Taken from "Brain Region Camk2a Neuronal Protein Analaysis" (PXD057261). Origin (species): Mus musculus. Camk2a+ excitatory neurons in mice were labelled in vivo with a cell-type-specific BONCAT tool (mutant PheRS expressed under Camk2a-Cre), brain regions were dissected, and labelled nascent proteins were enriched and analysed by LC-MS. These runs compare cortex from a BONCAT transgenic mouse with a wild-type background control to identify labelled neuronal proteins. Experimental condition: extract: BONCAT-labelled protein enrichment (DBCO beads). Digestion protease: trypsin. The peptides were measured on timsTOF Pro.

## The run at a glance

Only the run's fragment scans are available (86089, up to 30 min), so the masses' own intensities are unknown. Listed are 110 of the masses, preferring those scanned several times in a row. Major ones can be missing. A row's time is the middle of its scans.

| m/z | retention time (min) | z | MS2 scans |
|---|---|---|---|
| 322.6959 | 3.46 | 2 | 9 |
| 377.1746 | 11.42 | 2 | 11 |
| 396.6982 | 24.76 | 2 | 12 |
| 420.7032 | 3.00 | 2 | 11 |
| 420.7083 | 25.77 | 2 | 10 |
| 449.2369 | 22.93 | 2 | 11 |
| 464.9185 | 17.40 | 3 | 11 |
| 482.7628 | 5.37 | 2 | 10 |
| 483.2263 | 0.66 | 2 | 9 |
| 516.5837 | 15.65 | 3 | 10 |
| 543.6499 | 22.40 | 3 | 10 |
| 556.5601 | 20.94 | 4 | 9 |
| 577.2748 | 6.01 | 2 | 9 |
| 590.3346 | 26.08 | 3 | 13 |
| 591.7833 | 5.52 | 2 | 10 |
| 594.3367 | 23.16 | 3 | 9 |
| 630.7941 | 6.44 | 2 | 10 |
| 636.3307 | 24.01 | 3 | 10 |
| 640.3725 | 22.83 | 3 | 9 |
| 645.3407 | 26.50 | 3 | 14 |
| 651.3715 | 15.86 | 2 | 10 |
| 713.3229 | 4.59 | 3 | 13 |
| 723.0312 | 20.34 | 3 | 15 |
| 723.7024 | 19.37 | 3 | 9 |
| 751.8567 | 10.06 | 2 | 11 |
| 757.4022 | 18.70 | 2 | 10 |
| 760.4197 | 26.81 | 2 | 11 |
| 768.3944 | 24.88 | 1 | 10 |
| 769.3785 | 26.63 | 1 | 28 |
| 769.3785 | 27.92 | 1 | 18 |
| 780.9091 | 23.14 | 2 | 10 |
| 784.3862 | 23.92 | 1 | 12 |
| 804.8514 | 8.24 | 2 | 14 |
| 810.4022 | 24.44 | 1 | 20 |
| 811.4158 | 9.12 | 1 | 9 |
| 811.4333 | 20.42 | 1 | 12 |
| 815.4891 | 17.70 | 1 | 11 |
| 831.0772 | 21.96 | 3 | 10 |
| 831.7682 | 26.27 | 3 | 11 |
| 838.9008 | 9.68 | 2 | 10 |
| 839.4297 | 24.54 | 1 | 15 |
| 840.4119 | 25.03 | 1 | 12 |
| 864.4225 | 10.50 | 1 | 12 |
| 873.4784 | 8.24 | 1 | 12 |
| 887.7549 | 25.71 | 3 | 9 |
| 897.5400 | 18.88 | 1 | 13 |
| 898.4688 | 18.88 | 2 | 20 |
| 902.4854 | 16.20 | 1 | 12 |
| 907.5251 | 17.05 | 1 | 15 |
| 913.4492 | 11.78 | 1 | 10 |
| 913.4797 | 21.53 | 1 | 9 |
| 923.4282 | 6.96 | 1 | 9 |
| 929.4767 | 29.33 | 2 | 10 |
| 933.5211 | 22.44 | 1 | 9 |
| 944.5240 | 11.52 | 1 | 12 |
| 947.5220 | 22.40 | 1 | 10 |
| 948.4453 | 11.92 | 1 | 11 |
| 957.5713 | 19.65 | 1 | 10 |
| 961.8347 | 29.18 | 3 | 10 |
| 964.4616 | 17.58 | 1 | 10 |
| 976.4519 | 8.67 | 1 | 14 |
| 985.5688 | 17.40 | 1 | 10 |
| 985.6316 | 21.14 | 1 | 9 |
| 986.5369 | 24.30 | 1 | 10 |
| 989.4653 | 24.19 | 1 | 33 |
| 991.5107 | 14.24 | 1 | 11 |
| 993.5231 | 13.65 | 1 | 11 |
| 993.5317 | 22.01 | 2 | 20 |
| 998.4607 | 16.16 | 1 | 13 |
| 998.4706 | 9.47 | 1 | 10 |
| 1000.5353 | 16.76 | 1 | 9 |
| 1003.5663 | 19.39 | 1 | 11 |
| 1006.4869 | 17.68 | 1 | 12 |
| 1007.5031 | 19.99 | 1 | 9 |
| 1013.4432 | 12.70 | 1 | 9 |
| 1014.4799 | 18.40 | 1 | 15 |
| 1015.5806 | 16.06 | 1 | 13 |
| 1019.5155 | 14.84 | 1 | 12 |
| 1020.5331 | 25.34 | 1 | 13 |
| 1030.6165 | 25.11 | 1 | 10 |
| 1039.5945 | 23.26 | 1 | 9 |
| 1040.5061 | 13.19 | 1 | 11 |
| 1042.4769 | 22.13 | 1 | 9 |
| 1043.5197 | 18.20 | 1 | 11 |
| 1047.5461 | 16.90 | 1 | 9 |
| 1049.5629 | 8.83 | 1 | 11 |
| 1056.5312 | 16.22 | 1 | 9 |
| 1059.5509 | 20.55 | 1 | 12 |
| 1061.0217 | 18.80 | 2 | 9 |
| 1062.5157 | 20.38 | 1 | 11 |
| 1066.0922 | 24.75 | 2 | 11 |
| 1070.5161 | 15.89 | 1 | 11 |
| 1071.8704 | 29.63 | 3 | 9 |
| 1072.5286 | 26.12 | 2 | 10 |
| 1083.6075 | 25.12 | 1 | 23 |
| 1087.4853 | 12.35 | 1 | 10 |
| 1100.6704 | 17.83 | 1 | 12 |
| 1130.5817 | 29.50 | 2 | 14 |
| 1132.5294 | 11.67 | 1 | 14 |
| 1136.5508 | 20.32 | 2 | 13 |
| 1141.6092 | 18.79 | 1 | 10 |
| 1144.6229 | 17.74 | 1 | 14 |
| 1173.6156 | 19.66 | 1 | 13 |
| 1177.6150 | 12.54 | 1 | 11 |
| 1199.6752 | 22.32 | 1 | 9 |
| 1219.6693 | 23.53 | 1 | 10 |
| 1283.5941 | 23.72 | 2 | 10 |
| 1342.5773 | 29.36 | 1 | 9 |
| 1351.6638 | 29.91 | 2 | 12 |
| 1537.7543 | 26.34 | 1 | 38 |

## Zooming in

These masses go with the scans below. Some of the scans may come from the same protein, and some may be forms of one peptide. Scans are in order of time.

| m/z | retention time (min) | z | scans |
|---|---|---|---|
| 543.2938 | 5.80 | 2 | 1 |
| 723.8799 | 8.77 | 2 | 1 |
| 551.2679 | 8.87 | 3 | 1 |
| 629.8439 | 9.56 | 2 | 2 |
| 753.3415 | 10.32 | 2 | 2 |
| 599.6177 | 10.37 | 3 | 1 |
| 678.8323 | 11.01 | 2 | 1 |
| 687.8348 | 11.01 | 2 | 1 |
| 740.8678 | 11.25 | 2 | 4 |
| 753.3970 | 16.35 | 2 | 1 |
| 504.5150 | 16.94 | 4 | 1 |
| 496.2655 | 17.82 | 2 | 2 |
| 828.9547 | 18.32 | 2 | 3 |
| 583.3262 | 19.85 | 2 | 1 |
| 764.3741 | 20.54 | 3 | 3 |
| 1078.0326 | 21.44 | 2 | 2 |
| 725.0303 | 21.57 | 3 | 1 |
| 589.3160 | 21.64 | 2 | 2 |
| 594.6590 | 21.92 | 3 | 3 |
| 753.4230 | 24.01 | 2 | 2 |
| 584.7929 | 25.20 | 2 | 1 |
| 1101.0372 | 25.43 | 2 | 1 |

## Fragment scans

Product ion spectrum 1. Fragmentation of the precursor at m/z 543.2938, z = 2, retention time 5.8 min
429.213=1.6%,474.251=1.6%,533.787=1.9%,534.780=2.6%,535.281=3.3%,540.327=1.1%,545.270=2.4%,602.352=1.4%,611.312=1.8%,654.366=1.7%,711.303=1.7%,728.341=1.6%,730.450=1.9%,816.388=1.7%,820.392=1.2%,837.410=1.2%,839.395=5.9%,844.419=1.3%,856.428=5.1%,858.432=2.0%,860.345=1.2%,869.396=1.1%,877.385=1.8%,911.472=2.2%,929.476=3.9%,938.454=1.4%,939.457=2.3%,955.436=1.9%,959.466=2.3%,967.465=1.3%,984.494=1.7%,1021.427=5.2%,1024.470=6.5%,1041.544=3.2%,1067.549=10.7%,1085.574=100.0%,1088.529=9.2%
Top candidate: RLAAQNQER - 0.90
Protein: cAMP-regulated phosphoprotein 21 (Arpp21, Q9DCB4)
Peak annotations: 534.780 parent-NH3^2 | 535.281 parent-NH3^2+i | 540.327 b5 | 654.366 b6 | 728.341 y6-NH3 | 816.388 y7 | 911.472 b8 | 929.476 y8 | 1085.574 parent

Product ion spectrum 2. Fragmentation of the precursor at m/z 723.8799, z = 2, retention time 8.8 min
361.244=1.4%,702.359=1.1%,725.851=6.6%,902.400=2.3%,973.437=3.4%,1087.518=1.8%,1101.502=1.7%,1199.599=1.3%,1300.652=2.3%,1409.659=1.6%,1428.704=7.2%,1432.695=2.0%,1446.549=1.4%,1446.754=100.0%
Top candidate: GERDSQTQAILTK - 0.90
Protein: COP9 signalosome complex subunit 1 (Gps1, Q99LD4)
Peak annotations: 361.244 y3 | 902.400 b8 | 973.437 b9 | 1199.599 b11 | 1300.652 b12 | 1446.754 parent

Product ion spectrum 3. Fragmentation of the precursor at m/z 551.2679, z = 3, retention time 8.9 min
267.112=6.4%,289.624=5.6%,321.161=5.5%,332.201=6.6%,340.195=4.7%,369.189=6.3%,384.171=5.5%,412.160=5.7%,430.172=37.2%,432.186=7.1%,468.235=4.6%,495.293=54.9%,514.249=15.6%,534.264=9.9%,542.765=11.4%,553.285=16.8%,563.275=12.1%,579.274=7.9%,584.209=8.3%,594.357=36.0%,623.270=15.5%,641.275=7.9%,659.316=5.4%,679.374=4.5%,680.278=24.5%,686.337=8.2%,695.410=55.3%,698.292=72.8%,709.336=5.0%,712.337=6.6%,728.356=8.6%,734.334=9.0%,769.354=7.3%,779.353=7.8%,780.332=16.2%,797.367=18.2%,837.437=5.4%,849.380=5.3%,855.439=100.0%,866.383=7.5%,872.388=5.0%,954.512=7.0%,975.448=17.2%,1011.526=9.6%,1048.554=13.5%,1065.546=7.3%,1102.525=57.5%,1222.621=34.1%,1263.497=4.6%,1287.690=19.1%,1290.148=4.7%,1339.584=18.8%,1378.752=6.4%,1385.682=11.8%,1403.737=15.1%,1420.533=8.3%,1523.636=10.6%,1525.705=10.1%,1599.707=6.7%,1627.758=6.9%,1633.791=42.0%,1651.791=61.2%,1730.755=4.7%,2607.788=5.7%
Top candidate: EHYPNGVC(+57.02)TVYGKK - 0.99
Protein: F-actin-capping protein subunit alpha-2 (Capza2, P47754)
Peak annotations: 267.112 b2 | 412.160 b3-H2O | 430.172 b3 | 432.186 internal-YPNG | 495.293 y4 | 594.357 y5 | 641.275 b5 | 680.278 b6-H2O | 695.410 y6 | 698.292 b6 | 779.353 b7-H2O | 780.332 b7-NH3 | 797.367 b7 | 837.437 y7-H2O | 855.439 y7 | 954.512 y8 | 1011.526 y9 | 1222.621 y11 | 1385.682 y12 | 1651.791 parent

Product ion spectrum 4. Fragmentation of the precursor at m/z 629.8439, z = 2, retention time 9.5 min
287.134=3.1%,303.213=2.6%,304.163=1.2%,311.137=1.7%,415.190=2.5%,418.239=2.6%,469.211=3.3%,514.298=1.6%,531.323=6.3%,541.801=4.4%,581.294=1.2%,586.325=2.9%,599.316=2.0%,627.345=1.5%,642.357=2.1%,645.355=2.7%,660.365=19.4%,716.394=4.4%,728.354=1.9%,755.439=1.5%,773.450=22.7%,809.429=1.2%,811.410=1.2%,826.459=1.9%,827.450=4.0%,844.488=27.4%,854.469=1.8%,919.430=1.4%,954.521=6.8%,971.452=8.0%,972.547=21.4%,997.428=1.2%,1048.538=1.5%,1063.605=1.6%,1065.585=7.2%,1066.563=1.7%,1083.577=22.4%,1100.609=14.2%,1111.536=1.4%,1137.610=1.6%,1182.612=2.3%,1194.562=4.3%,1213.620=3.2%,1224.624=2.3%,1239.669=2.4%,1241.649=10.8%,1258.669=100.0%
Top candidate: SAQQALELDRK - 0.99
Protein: Spliceosome associated factor 3, U4/U6 recycling protein (Sart3, Q9JLI8)
Peak annotations: 287.134 b3 | 303.213 y2 | 415.190 b4 | 418.239 y3 | 514.298 y4-NH3 | 531.323 y4 | 541.801 y9-H2O^2 | 586.325 y10^2 | 599.316 b6 | 642.357 y5-H2O | 660.365 y5 | 728.354 b7 | 755.439 y6-H2O | 773.450 y6 | 844.488 y7 | 972.547 y8 | 1083.577 y9-NH3 | 1100.609 y9 | 1258.669 parent

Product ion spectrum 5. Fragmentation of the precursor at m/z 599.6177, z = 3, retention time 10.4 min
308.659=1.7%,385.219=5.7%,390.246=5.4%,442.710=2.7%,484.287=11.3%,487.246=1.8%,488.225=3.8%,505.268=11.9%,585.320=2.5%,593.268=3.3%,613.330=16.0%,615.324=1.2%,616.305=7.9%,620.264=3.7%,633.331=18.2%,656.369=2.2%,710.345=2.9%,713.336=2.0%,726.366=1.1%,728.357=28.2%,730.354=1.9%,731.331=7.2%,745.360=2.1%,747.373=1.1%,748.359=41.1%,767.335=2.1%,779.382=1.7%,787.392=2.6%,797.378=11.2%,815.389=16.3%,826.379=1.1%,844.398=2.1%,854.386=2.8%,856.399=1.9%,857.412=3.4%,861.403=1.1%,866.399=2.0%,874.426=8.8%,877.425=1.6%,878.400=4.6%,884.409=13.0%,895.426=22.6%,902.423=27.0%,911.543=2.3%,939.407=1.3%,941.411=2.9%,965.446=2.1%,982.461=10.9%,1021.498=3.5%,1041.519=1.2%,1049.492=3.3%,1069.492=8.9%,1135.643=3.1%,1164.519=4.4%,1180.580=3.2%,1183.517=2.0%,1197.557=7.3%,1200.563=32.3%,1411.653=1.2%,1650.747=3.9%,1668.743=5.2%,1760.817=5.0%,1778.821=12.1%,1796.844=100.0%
Top candidate: RLDVEDSSFDQDSRK - 0.99
Protein: Actin-binding LIM protein 2 (Ablim2, Q8BL65)
Peak annotations: 308.659 y5-NH3^2 | 385.219 b3 | 390.246 y3 | 442.710 b8-H2O^2 | 484.287 b4 | 505.268 y4 | 613.330 b5 | 615.324 y5-H2O | 616.305 y5-NH3 | 633.331 y5 | 710.345 b6-H2O | 728.357 b6 | 730.354 y6-H2O | 731.331 y6-NH3 | 748.359 y6 | 787.392 a7 | 797.378 b7-H2O | 815.389 b7 | 874.426 a8 | 878.400 y7-NH3 | 884.409 b8-H2O | 895.426 y7 | 902.423 b8 | 982.461 y8 | 1021.498 a9 | 1049.492 b9 | 1069.492 y9 | 1164.519 b10 | 1650.747 b14 | 1796.844 parent

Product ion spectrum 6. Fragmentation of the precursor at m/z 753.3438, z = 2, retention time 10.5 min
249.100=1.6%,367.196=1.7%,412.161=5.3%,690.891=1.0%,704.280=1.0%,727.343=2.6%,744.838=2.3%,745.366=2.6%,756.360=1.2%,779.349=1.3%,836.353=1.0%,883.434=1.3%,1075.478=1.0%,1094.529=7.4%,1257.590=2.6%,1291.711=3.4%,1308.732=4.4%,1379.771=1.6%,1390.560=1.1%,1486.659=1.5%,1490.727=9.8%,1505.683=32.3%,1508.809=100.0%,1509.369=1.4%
Top candidate: (-18.01)-EHYPNGVC(+57.02)TVYGK - 0.35; alternatively none of these - 0.65
Protein: F-actin-capping protein subunit alpha-2 (Capza2, P47754), if the peptide is right
Peak annotations: 249.100 b2 | 367.196 y3 | 412.161 b3 | 727.343 y6 | 744.838 parent-NH3^2 | 779.349 b7 | 883.434 y8 | 1094.529 y10 | 1257.590 y11 | 1505.683 parent

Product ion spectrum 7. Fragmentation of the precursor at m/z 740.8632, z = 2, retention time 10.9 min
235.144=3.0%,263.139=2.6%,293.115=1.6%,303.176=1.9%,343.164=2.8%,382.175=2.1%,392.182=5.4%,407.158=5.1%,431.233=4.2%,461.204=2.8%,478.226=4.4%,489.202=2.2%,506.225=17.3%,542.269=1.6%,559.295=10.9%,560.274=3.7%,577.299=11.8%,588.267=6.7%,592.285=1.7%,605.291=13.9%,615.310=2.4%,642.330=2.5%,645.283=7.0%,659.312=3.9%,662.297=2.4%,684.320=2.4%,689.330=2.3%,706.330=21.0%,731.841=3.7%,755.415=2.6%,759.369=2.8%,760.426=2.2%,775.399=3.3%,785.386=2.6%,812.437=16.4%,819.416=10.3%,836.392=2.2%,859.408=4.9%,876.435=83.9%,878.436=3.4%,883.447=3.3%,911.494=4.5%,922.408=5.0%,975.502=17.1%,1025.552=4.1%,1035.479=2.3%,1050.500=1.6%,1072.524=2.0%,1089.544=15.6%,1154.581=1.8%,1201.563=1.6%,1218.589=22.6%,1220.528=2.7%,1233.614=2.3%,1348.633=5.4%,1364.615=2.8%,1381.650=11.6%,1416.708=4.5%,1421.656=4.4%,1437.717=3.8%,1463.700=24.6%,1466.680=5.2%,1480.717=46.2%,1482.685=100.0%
Top candidate: VYENVGLM(+15.99)QQQR - 0.99
Protein: Tyrosine-protein phosphatase non-receptor type 11 (Ptpn11, P35235)
Peak annotations: 235.144 a2 | 263.139 b2 | 293.115 internal-YE | 303.176 y2 | 343.164 internal-ENV | 392.182 b3 | 407.158 internal-YEN | 431.233 y3 | 478.226 a4 | 489.202 b4-NH3 | 506.225 b4 | 542.269 y4-NH3 | 559.295 y4 | 577.299 a5 | 588.267 b5-NH3 | 605.291 b5 | 642.330 y5-CH4SO | 645.283 b6-NH3 | 706.330 y5 | 755.415 y6-CH4SO | 775.399 b7 | 812.437 y7-CH4SO | 819.416 y6 | 859.408 y7-NH3 | 876.435 y7 | 975.502 y8 | 1025.552 y9-CH4SO | 1050.500 b9 | 1072.524 y9-NH3 | 1089.544 y9 | 1201.563 y10-NH3 | 1218.589 y10 | 1364.615 y11-NH3 | 1381.650 y11 | 1480.717 parent

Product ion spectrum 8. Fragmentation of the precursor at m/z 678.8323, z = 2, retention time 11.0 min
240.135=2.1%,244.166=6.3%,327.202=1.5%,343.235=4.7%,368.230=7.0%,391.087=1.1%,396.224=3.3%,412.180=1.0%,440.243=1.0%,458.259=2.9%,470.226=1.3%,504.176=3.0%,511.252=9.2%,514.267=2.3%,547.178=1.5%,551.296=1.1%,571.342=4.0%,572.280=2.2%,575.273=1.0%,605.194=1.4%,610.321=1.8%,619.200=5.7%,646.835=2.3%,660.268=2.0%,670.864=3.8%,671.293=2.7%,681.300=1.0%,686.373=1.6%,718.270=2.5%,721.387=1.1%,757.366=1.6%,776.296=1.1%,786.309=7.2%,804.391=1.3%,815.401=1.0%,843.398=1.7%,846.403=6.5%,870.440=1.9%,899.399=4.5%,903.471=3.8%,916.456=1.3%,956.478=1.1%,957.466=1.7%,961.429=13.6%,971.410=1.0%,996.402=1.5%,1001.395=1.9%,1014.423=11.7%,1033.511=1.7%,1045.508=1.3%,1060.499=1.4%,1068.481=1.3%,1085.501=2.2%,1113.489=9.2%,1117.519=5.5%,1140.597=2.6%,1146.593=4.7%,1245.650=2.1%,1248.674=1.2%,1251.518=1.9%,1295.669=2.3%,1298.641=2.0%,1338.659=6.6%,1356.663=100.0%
Top candidate: (-18.01)-EKGVDC(+57.02)DIDVPK - 0.70; alternatively none of these - 0.30
Protein: Tyrosine-protein phosphatase non-receptor type 11 (Ptpn11, P35235), if the peptide is right
Peak annotations: 240.135 b2 | 244.166 y2 | 343.235 y3 | 368.230 a4 | 396.224 b4 | 458.259 y4 | 504.176 internal-DC(+57.02)DI | 511.252 b5 | 571.342 y5 | 686.373 y6 | 786.309 b7 | 846.403 y7 | 899.399 b8 | 961.429 y8 | 996.402 b9-H2O | 1014.423 b9 | 1060.499 y9 | 1085.501 a10 | 1113.489 b10 | 1117.519 y10

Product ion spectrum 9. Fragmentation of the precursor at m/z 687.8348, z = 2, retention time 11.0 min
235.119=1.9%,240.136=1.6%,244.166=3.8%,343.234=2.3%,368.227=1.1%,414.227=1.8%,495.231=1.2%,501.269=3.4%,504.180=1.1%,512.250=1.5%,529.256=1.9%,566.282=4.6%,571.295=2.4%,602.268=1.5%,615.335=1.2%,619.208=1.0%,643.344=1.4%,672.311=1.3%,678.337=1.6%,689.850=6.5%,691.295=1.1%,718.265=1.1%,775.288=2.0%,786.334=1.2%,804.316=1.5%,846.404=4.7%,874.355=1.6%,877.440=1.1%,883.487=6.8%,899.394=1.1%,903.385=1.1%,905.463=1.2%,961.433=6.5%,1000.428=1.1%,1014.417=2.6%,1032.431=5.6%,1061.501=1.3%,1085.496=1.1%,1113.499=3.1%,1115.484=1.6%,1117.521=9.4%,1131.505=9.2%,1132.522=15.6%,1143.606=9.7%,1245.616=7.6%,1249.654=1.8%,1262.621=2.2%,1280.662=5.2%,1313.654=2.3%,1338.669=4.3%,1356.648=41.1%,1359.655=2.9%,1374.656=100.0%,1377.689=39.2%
Top candidate: EKGVDC(+57.02)DIDVPK - 0.99
Protein: Tyrosine-protein phosphatase non-receptor type 11 (Ptpn11, P35235)
Peak annotations: 240.136 b2-H2O | 244.166 y2 | 343.234 y3 | 804.316 b7 | 846.404 y7 | 899.394 b8-H2O | 961.433 y8 | 1014.417 b9-H2O | 1032.431 b9 | 1113.499 b10-H2O | 1117.521 y10 | 1131.505 b10 | 1245.616 y11 | 1374.656 parent

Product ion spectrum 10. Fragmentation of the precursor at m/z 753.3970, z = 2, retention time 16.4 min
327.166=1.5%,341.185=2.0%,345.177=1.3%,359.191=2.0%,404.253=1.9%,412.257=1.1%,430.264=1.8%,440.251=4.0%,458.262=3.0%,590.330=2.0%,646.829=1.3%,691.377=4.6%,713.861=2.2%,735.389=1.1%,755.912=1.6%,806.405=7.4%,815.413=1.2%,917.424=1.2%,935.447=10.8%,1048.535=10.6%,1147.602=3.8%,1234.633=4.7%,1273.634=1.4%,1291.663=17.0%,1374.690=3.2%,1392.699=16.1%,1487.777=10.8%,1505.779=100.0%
Top candidate: LTGSVLEDTWKEK - 0.99
Protein: Polyadenylate-binding protein-interacting protein 1 (Paip1, Q8VE62)
Peak annotations: 341.185 b4-H2O | 345.177 internal-TGSV | 359.191 b4 | 404.253 y3 | 430.264 a5 | 440.251 b5-H2O | 458.262 b5 | 590.330 y4 | 691.377 y5 | 806.405 y6 | 815.413 b8 | 935.447 y7 | 1048.535 y8 | 1147.602 y9 | 1234.633 y10 | 1273.634 y11-H2O | 1291.663 y11 | 1374.690 y12-H2O | 1392.699 y12 | 1505.779 parent

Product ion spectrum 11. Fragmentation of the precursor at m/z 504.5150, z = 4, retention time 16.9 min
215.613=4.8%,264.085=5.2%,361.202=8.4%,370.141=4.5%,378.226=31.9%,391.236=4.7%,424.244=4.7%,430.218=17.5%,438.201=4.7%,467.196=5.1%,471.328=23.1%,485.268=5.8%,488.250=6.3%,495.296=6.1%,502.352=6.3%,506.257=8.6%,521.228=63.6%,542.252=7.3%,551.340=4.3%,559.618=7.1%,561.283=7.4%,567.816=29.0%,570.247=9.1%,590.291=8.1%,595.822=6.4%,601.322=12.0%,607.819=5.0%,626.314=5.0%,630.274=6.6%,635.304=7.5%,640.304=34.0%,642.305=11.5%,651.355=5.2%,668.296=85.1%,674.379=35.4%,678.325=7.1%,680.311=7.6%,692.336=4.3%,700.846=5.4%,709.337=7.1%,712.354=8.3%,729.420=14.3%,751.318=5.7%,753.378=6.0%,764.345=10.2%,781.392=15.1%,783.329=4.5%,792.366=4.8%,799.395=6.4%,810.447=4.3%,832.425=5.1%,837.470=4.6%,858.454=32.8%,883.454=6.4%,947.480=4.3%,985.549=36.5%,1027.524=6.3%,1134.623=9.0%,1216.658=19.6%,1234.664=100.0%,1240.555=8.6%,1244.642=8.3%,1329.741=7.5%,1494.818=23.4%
Top candidate: no confident match

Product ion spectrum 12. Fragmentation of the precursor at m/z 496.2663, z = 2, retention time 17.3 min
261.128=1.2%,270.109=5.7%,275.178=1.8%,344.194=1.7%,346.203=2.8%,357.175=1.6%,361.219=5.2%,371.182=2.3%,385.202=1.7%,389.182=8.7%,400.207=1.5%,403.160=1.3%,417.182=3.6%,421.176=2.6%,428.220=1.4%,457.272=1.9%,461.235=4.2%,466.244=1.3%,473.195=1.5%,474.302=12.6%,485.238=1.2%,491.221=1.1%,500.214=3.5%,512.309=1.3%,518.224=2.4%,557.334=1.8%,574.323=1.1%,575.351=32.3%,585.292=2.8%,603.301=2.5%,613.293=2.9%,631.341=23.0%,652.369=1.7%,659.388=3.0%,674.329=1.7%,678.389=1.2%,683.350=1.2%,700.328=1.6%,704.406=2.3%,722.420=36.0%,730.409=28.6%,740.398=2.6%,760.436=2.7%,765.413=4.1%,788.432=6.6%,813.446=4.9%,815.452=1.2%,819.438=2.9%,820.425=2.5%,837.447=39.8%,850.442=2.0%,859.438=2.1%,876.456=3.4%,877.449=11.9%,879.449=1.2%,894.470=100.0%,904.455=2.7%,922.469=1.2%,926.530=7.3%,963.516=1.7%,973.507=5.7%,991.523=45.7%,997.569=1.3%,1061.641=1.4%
Top candidate: PGDFTLSVR - 0.99
Protein: Tyrosine-protein phosphatase non-receptor type 11 (Ptpn11, P35235)
Peak annotations: 270.109 b3 | 344.194 y3-NH3 | 361.219 y3 | 389.182 a4 | 417.182 b4 | 457.272 y4-NH3 | 474.302 y4 | 500.214 b5-H2O | 518.224 b5 | 557.334 y5-H2O | 575.351 y5 | 613.293 b6-H2O | 700.328 b7-H2O | 704.406 y6-H2O | 722.420 y6 | 819.438 y7-H2O | 820.425 y7-NH3 | 837.447 y7 | 876.456 y8-H2O | 877.449 y8-NH3 | 894.470 y8 | 991.523 parent

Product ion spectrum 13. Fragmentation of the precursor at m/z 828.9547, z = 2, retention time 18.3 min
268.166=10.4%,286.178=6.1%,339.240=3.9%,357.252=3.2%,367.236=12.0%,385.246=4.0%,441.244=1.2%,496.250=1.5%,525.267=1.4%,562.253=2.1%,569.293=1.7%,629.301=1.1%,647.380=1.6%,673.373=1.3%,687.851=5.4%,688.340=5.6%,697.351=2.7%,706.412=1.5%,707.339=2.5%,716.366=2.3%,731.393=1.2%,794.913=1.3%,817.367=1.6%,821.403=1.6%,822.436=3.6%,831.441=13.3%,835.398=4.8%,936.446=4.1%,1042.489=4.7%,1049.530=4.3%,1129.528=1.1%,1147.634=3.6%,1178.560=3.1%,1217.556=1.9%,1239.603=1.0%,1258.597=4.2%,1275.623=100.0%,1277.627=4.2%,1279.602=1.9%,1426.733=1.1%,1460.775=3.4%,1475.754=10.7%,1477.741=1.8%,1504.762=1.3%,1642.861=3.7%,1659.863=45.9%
Top candidate: no peptide assigned

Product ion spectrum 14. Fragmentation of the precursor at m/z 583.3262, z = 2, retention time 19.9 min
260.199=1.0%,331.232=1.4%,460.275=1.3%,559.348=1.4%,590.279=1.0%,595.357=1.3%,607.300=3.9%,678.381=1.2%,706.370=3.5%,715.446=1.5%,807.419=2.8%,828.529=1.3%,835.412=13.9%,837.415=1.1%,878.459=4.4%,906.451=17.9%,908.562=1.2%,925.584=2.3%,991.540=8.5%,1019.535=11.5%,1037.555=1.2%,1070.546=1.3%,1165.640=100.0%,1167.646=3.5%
Top candidate: C(+39.99)PPLRVEALK - 0.75; alternatively none of these - 0.25
Protein: COP9 signalosome complex subunit 1 (Gps1, Q99LD4), if the peptide is right
Peak annotations: 260.199 y2 | 331.232 y3 | 460.275 y4 | 559.348 y5 | 590.279 b5-NH3 | 595.357 internal-PLRVE | 607.300 b5 | 706.370 b6 | 715.446 y6 | 807.419 a7 | 828.529 y7 | 835.412 b7 | 878.459 a8 | 906.451 b8 | 908.562 y8-NH3 | 925.584 y8 | 991.540 a9 | 1019.535 b9 | 1165.640 parent

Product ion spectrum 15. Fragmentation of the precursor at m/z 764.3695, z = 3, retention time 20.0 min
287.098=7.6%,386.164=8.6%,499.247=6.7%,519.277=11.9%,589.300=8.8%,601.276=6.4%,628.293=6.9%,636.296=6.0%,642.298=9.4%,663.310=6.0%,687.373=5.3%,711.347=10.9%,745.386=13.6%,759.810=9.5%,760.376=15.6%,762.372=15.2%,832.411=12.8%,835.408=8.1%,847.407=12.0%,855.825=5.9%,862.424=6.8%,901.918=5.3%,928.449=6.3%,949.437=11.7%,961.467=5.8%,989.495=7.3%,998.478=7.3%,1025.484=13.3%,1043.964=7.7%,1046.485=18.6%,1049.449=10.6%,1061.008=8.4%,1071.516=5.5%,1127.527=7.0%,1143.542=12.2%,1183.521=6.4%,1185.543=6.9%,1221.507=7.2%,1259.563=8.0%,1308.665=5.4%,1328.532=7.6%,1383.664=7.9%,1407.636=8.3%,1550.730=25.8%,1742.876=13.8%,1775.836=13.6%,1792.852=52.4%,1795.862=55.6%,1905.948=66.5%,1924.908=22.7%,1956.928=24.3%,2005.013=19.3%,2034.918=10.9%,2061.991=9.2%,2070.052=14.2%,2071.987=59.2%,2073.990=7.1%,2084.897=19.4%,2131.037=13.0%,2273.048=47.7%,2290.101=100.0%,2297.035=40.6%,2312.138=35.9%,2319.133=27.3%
Top candidate: NGDVIELKYPLNC(+57.02)ADPTSER - 0.90
Protein: Tyrosine-protein phosphatase non-receptor type 11 (Ptpn11, P35235)
Peak annotations: 287.098 b3 | 386.164 b4 | 499.247 b5 | 589.300 y5 | 628.293 b6 | 832.411 y14^2 | 1049.449 y9 | 1259.563 y11 | 1550.730 y13 | 1775.836 y15-NH3 | 1792.852 y15 | 1905.948 y16 | 2005.013 y17

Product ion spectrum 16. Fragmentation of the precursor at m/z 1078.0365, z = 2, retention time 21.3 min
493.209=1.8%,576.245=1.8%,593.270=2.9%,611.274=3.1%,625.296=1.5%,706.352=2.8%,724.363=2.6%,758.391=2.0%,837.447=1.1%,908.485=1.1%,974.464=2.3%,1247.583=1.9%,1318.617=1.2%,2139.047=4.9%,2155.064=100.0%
Top candidate: VD(-18.01)GQQTIIAC(+57.02)IESHQFQAK - 0.30; alternatively VDGQQT(-18.01)IIAC(+57.02)IESHQFQAK - 0.10; alternatively none of these - 0.60
The doubt is over which residue is modified.
Protein: F-actin-capping protein subunit alpha-2 (Capza2, P47754), if the peptide is right
Peak annotations (best match): 493.209 b5-NH3 | 593.270 b6-H2O | 611.274 b6 | 706.352 b7-H2O | 724.363 b7 | 758.391 y6 | 837.447 b8 | 908.485 b9 | 974.464 y8 | 1247.583 y10 | 1318.617 y11 | 2155.064 parent

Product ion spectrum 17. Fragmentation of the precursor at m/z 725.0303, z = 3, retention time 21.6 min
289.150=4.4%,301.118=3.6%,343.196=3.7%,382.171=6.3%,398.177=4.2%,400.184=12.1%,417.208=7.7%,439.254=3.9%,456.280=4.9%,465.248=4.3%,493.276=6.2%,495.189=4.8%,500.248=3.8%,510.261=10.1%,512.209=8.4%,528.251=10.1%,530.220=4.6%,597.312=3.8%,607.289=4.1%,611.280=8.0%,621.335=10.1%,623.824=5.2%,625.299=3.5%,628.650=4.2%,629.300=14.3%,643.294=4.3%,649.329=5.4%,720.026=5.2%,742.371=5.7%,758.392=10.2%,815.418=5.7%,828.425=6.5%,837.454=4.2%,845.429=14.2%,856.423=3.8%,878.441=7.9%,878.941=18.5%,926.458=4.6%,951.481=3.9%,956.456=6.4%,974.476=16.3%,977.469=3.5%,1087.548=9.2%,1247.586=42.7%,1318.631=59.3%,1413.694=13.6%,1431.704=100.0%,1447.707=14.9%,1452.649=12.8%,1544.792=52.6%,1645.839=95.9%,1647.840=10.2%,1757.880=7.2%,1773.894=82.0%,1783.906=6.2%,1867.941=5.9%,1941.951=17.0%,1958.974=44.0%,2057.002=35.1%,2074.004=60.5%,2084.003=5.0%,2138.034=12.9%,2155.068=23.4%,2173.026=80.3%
Top candidate: VDGQQTIIAC(+57.02)IESHQFQAK - 0.99
Protein: F-actin-capping protein subunit alpha-2 (Capza2, P47754)
Peak annotations: 343.196 internal-QTI | 382.171 b4-H2O | 400.184 b4 | 456.280 internal-QTII | 493.276 y4 | 611.280 b6-H2O | 621.335 y5 | 742.371 b7 | 758.392 y6 | 837.454 b8-H2O | 845.429 y7 | 878.441 y15-H2O^2 | 878.941 y15-NH3^2 | 951.481 y16^2 | 956.456 y8-H2O | 974.476 y8 | 1087.548 y9 | 1247.586 y10 | 1318.631 y11 | 1413.694 y12-H2O | 1431.704 y12 | 1544.792 y13 | 1645.839 y14 | 1773.894 y15 | 1941.951 y17-NH3 | 1958.974 y17 | 2057.002 y18-NH3 | 2074.004 y18

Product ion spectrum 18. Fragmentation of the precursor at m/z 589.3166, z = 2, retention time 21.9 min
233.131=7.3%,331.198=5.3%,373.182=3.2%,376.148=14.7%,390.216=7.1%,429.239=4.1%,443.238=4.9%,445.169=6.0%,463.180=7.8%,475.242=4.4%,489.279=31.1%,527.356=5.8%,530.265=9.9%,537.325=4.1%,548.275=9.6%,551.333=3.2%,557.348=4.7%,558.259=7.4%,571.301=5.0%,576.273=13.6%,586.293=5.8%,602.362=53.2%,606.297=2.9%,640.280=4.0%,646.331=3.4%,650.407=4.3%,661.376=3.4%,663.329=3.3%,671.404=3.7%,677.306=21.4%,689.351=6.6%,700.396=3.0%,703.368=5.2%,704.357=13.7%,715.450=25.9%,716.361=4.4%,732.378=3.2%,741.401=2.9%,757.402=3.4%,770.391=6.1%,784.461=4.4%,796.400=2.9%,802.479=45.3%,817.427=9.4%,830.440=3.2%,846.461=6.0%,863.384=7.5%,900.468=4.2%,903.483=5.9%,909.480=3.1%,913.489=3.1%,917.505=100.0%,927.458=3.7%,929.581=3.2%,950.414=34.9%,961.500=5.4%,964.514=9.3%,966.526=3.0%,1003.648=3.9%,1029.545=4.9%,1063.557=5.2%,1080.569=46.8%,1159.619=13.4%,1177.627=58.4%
Top candidate: PYDSLIVTNR - 0.99
Protein: Actin-binding LIM protein 2 (Ablim2, Q8BL65)
Peak annotations: 233.131 a2 | 373.182 y3-NH3 | 376.148 b3 | 445.169 b4-H2O | 463.180 b4 | 489.279 y4 | 558.259 b5-H2O | 602.362 y5 | 689.351 b6 | 715.450 y6 | 784.461 y7-H2O | 802.479 y7 | 917.505 y8 | 1080.569 y9 | 1177.627 parent

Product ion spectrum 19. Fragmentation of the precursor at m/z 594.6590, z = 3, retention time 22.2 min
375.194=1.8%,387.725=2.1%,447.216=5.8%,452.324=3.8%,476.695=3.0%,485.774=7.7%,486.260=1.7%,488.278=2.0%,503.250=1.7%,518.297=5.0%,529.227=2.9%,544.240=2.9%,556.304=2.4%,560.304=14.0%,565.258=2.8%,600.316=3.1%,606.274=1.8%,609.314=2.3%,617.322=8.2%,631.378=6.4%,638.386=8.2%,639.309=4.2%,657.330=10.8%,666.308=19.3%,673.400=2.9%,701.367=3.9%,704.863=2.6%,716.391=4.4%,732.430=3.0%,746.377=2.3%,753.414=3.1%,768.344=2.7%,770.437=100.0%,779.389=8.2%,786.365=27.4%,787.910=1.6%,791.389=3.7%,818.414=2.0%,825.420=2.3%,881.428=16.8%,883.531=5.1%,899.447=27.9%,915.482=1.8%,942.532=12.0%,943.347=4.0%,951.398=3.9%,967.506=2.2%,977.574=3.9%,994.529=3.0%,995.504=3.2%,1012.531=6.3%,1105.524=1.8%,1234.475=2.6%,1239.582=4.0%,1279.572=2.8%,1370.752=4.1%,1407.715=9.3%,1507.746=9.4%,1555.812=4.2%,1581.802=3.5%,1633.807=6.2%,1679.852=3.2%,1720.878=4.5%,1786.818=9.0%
Top candidate: ELKDNGELLPILKGEN - 0.99
Protein: Glutaredoxin-3 (Glrx3, Q9CQM9)
Peak annotations: 447.216 y4 | 452.324 internal-PILK | 486.260 b4 | 560.304 y5 | 638.386 internal-PILKGE | 639.309 b6-H2O | 657.330 b6 | 673.400 y6 | 732.430 b13^2 | 753.414 y7-NH3 | 768.344 b7-H2O | 770.437 y7 | 786.365 b7 | 881.428 b8-H2O | 883.531 y8 | 899.447 b8 | 994.529 b9-H2O | 995.504 b9-NH3 | 1012.531 b9

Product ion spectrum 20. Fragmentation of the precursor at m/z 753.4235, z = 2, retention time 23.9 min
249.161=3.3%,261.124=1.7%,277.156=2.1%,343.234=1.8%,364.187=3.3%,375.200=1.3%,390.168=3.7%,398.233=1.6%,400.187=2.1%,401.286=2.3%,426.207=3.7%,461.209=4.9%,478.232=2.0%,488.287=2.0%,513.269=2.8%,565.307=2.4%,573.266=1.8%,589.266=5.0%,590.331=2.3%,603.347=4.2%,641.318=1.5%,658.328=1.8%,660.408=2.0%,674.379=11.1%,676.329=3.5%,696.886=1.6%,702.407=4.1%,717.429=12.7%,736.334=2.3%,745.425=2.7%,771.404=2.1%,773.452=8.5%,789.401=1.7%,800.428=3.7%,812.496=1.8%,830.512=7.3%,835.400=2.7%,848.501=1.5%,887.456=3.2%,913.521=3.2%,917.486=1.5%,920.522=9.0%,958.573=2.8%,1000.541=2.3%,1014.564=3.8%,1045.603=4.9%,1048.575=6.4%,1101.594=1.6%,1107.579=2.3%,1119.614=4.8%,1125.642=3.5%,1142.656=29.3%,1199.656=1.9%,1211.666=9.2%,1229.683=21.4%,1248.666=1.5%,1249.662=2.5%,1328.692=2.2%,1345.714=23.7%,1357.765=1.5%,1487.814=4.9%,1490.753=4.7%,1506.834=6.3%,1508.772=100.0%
Top candidate: no confident match

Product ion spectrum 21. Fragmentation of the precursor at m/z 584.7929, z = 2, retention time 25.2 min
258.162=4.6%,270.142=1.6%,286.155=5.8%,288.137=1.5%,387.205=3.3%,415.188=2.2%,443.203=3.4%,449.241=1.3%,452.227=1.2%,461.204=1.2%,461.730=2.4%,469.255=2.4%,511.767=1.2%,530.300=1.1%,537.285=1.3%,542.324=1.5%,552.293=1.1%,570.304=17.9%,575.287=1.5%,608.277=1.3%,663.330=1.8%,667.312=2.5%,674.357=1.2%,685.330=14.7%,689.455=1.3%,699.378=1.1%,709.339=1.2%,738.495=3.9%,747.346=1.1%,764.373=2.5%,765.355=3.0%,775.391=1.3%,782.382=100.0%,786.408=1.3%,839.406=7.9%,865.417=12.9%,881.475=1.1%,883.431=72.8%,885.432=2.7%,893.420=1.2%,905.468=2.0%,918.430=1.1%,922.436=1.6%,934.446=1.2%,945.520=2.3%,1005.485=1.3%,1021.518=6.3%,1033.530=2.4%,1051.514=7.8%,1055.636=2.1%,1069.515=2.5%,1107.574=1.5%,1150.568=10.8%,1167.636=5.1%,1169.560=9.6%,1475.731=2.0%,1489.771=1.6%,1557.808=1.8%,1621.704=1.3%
Top candidate: VWTPDTFFR - 0.99
Protein: Gamma-aminobutyric acid receptor subunit alpha-4 (Gabra4, Q9D6F4)
Peak annotations: 258.162 a2 | 286.155 b2 | 288.137 internal-WT | 387.205 b3 | 452.227 y3-NH3 | 461.204 internal-PDTF | 469.255 y3 | 552.293 y4-H2O | 570.304 y4 | 685.330 y5 | 764.373 y6-H2O | 765.355 y6-NH3 | 782.382 y6 | 865.417 y7-H2O | 883.431 y7 | 1069.515 y8

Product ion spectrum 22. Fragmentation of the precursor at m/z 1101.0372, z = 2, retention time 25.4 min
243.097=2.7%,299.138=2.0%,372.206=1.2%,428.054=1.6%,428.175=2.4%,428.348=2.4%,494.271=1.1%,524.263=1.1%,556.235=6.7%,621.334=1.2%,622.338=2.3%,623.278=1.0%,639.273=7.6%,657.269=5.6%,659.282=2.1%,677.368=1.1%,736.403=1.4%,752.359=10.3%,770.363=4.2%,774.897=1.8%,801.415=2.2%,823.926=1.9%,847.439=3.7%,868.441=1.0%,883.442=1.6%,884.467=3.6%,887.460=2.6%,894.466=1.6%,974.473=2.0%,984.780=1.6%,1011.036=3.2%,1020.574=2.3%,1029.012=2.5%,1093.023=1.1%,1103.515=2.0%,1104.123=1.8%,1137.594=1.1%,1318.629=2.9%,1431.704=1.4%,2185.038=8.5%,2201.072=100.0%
Top candidate: (+27.99)-VDGQQTIIAC(+57.02)IESHQFQAK - 0.40; alternatively none of these - 0.60
Protein: F-actin-capping protein subunit alpha-2 (Capza2, P47754), if the peptide is right
Peak annotations: 243.097 b2 | 428.175 b4 | 556.235 b5 | 621.334 y5 | 639.273 b6-H2O | 752.359 b7-H2O | 770.363 b7 | 883.442 b8 | 887.460 y15^2 | 974.473 y8 | 1029.012 y18-NH3^2 | 1318.629 y11 | 1431.704 y12 | 2201.072 parent

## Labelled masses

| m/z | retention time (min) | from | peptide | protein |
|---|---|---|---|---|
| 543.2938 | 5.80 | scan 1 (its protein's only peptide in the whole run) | RLAAQNQER | Arpp21 (rests on one peptide) |
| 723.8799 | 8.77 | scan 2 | GERDSQTQAILTK | Gps1 |
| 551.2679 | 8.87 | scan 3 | EHYPNGVC(+57.02)TVYGKK | Capza2 |
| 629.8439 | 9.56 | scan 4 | SAQQALELDRK | Sart3 |
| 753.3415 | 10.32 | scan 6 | (-18.01)-EHYPNGVC(+57.02)TVYGK (only a guess) | Capza2, if the peptide is right |
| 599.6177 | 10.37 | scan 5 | RLDVEDSSFDQDSRK | Ablim2 |
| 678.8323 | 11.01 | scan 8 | (-18.01)-EKGVDC(+57.02)DIDVPK (uncertain) | Ptpn11, if the peptide is right |
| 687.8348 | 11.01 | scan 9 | EKGVDC(+57.02)DIDVPK | Ptpn11 |
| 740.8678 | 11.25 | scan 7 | VYENVGLM(+15.99)QQQR | Ptpn11 |
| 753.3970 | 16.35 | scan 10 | LTGSVLEDTWKEK | Paip1 |
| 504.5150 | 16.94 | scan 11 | unlabelled | - |
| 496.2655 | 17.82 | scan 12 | PGDFTLSVR | Ptpn11 |
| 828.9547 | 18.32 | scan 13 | unlabelled | - |
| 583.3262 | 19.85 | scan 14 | C(+39.99)PPLRVEALK (uncertain) | Gps1, if the peptide is right |
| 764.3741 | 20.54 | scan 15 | NGDVIELKYPLNC(+57.02)ADPTSER | Ptpn11 |
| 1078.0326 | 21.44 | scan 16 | VD(-18.01)GQQTIIAC(+57.02)IESHQFQAK (only a guess) | Capza2, if the peptide is right |
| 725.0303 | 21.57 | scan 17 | VDGQQTIIAC(+57.02)IESHQFQAK | Capza2 |
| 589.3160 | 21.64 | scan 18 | PYDSLIVTNR | Ablim2 |
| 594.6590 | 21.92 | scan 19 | ELKDNGELLPILKGEN | Glrx3 |
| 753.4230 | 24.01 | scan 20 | unlabelled | - |
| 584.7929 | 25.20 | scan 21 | VWTPDTFFR | Gabra4 |
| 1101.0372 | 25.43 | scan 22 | (+27.99)-VDGQQTIIAC(+57.02)IESHQFQAK (only a guess) | Capza2, if the peptide is right |

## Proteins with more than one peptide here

- Scans 3 and 17: 2 peptides of F-actin-capping protein subunit alpha-2 (Capza2, P47754). These scans cover residues 134-166 of its 286 residues. Scans 6, 16 and 22 may belong here too.
- Scans 5 and 18: 2 peptides of Actin-binding LIM protein 2 (Ablim2, Q8BL65). These scans cover residues 446-460 and 551-560 of its 612 residues.
- Scans 7, 9, 12 and 15: 4 peptides of Tyrosine-protein phosphatase non-receptor type 11 (Ptpn11, P35235). These scans cover residues 38-46, 92-111, 481-492 and 579-590 of its 593 residues. Scan 8 may belong here too.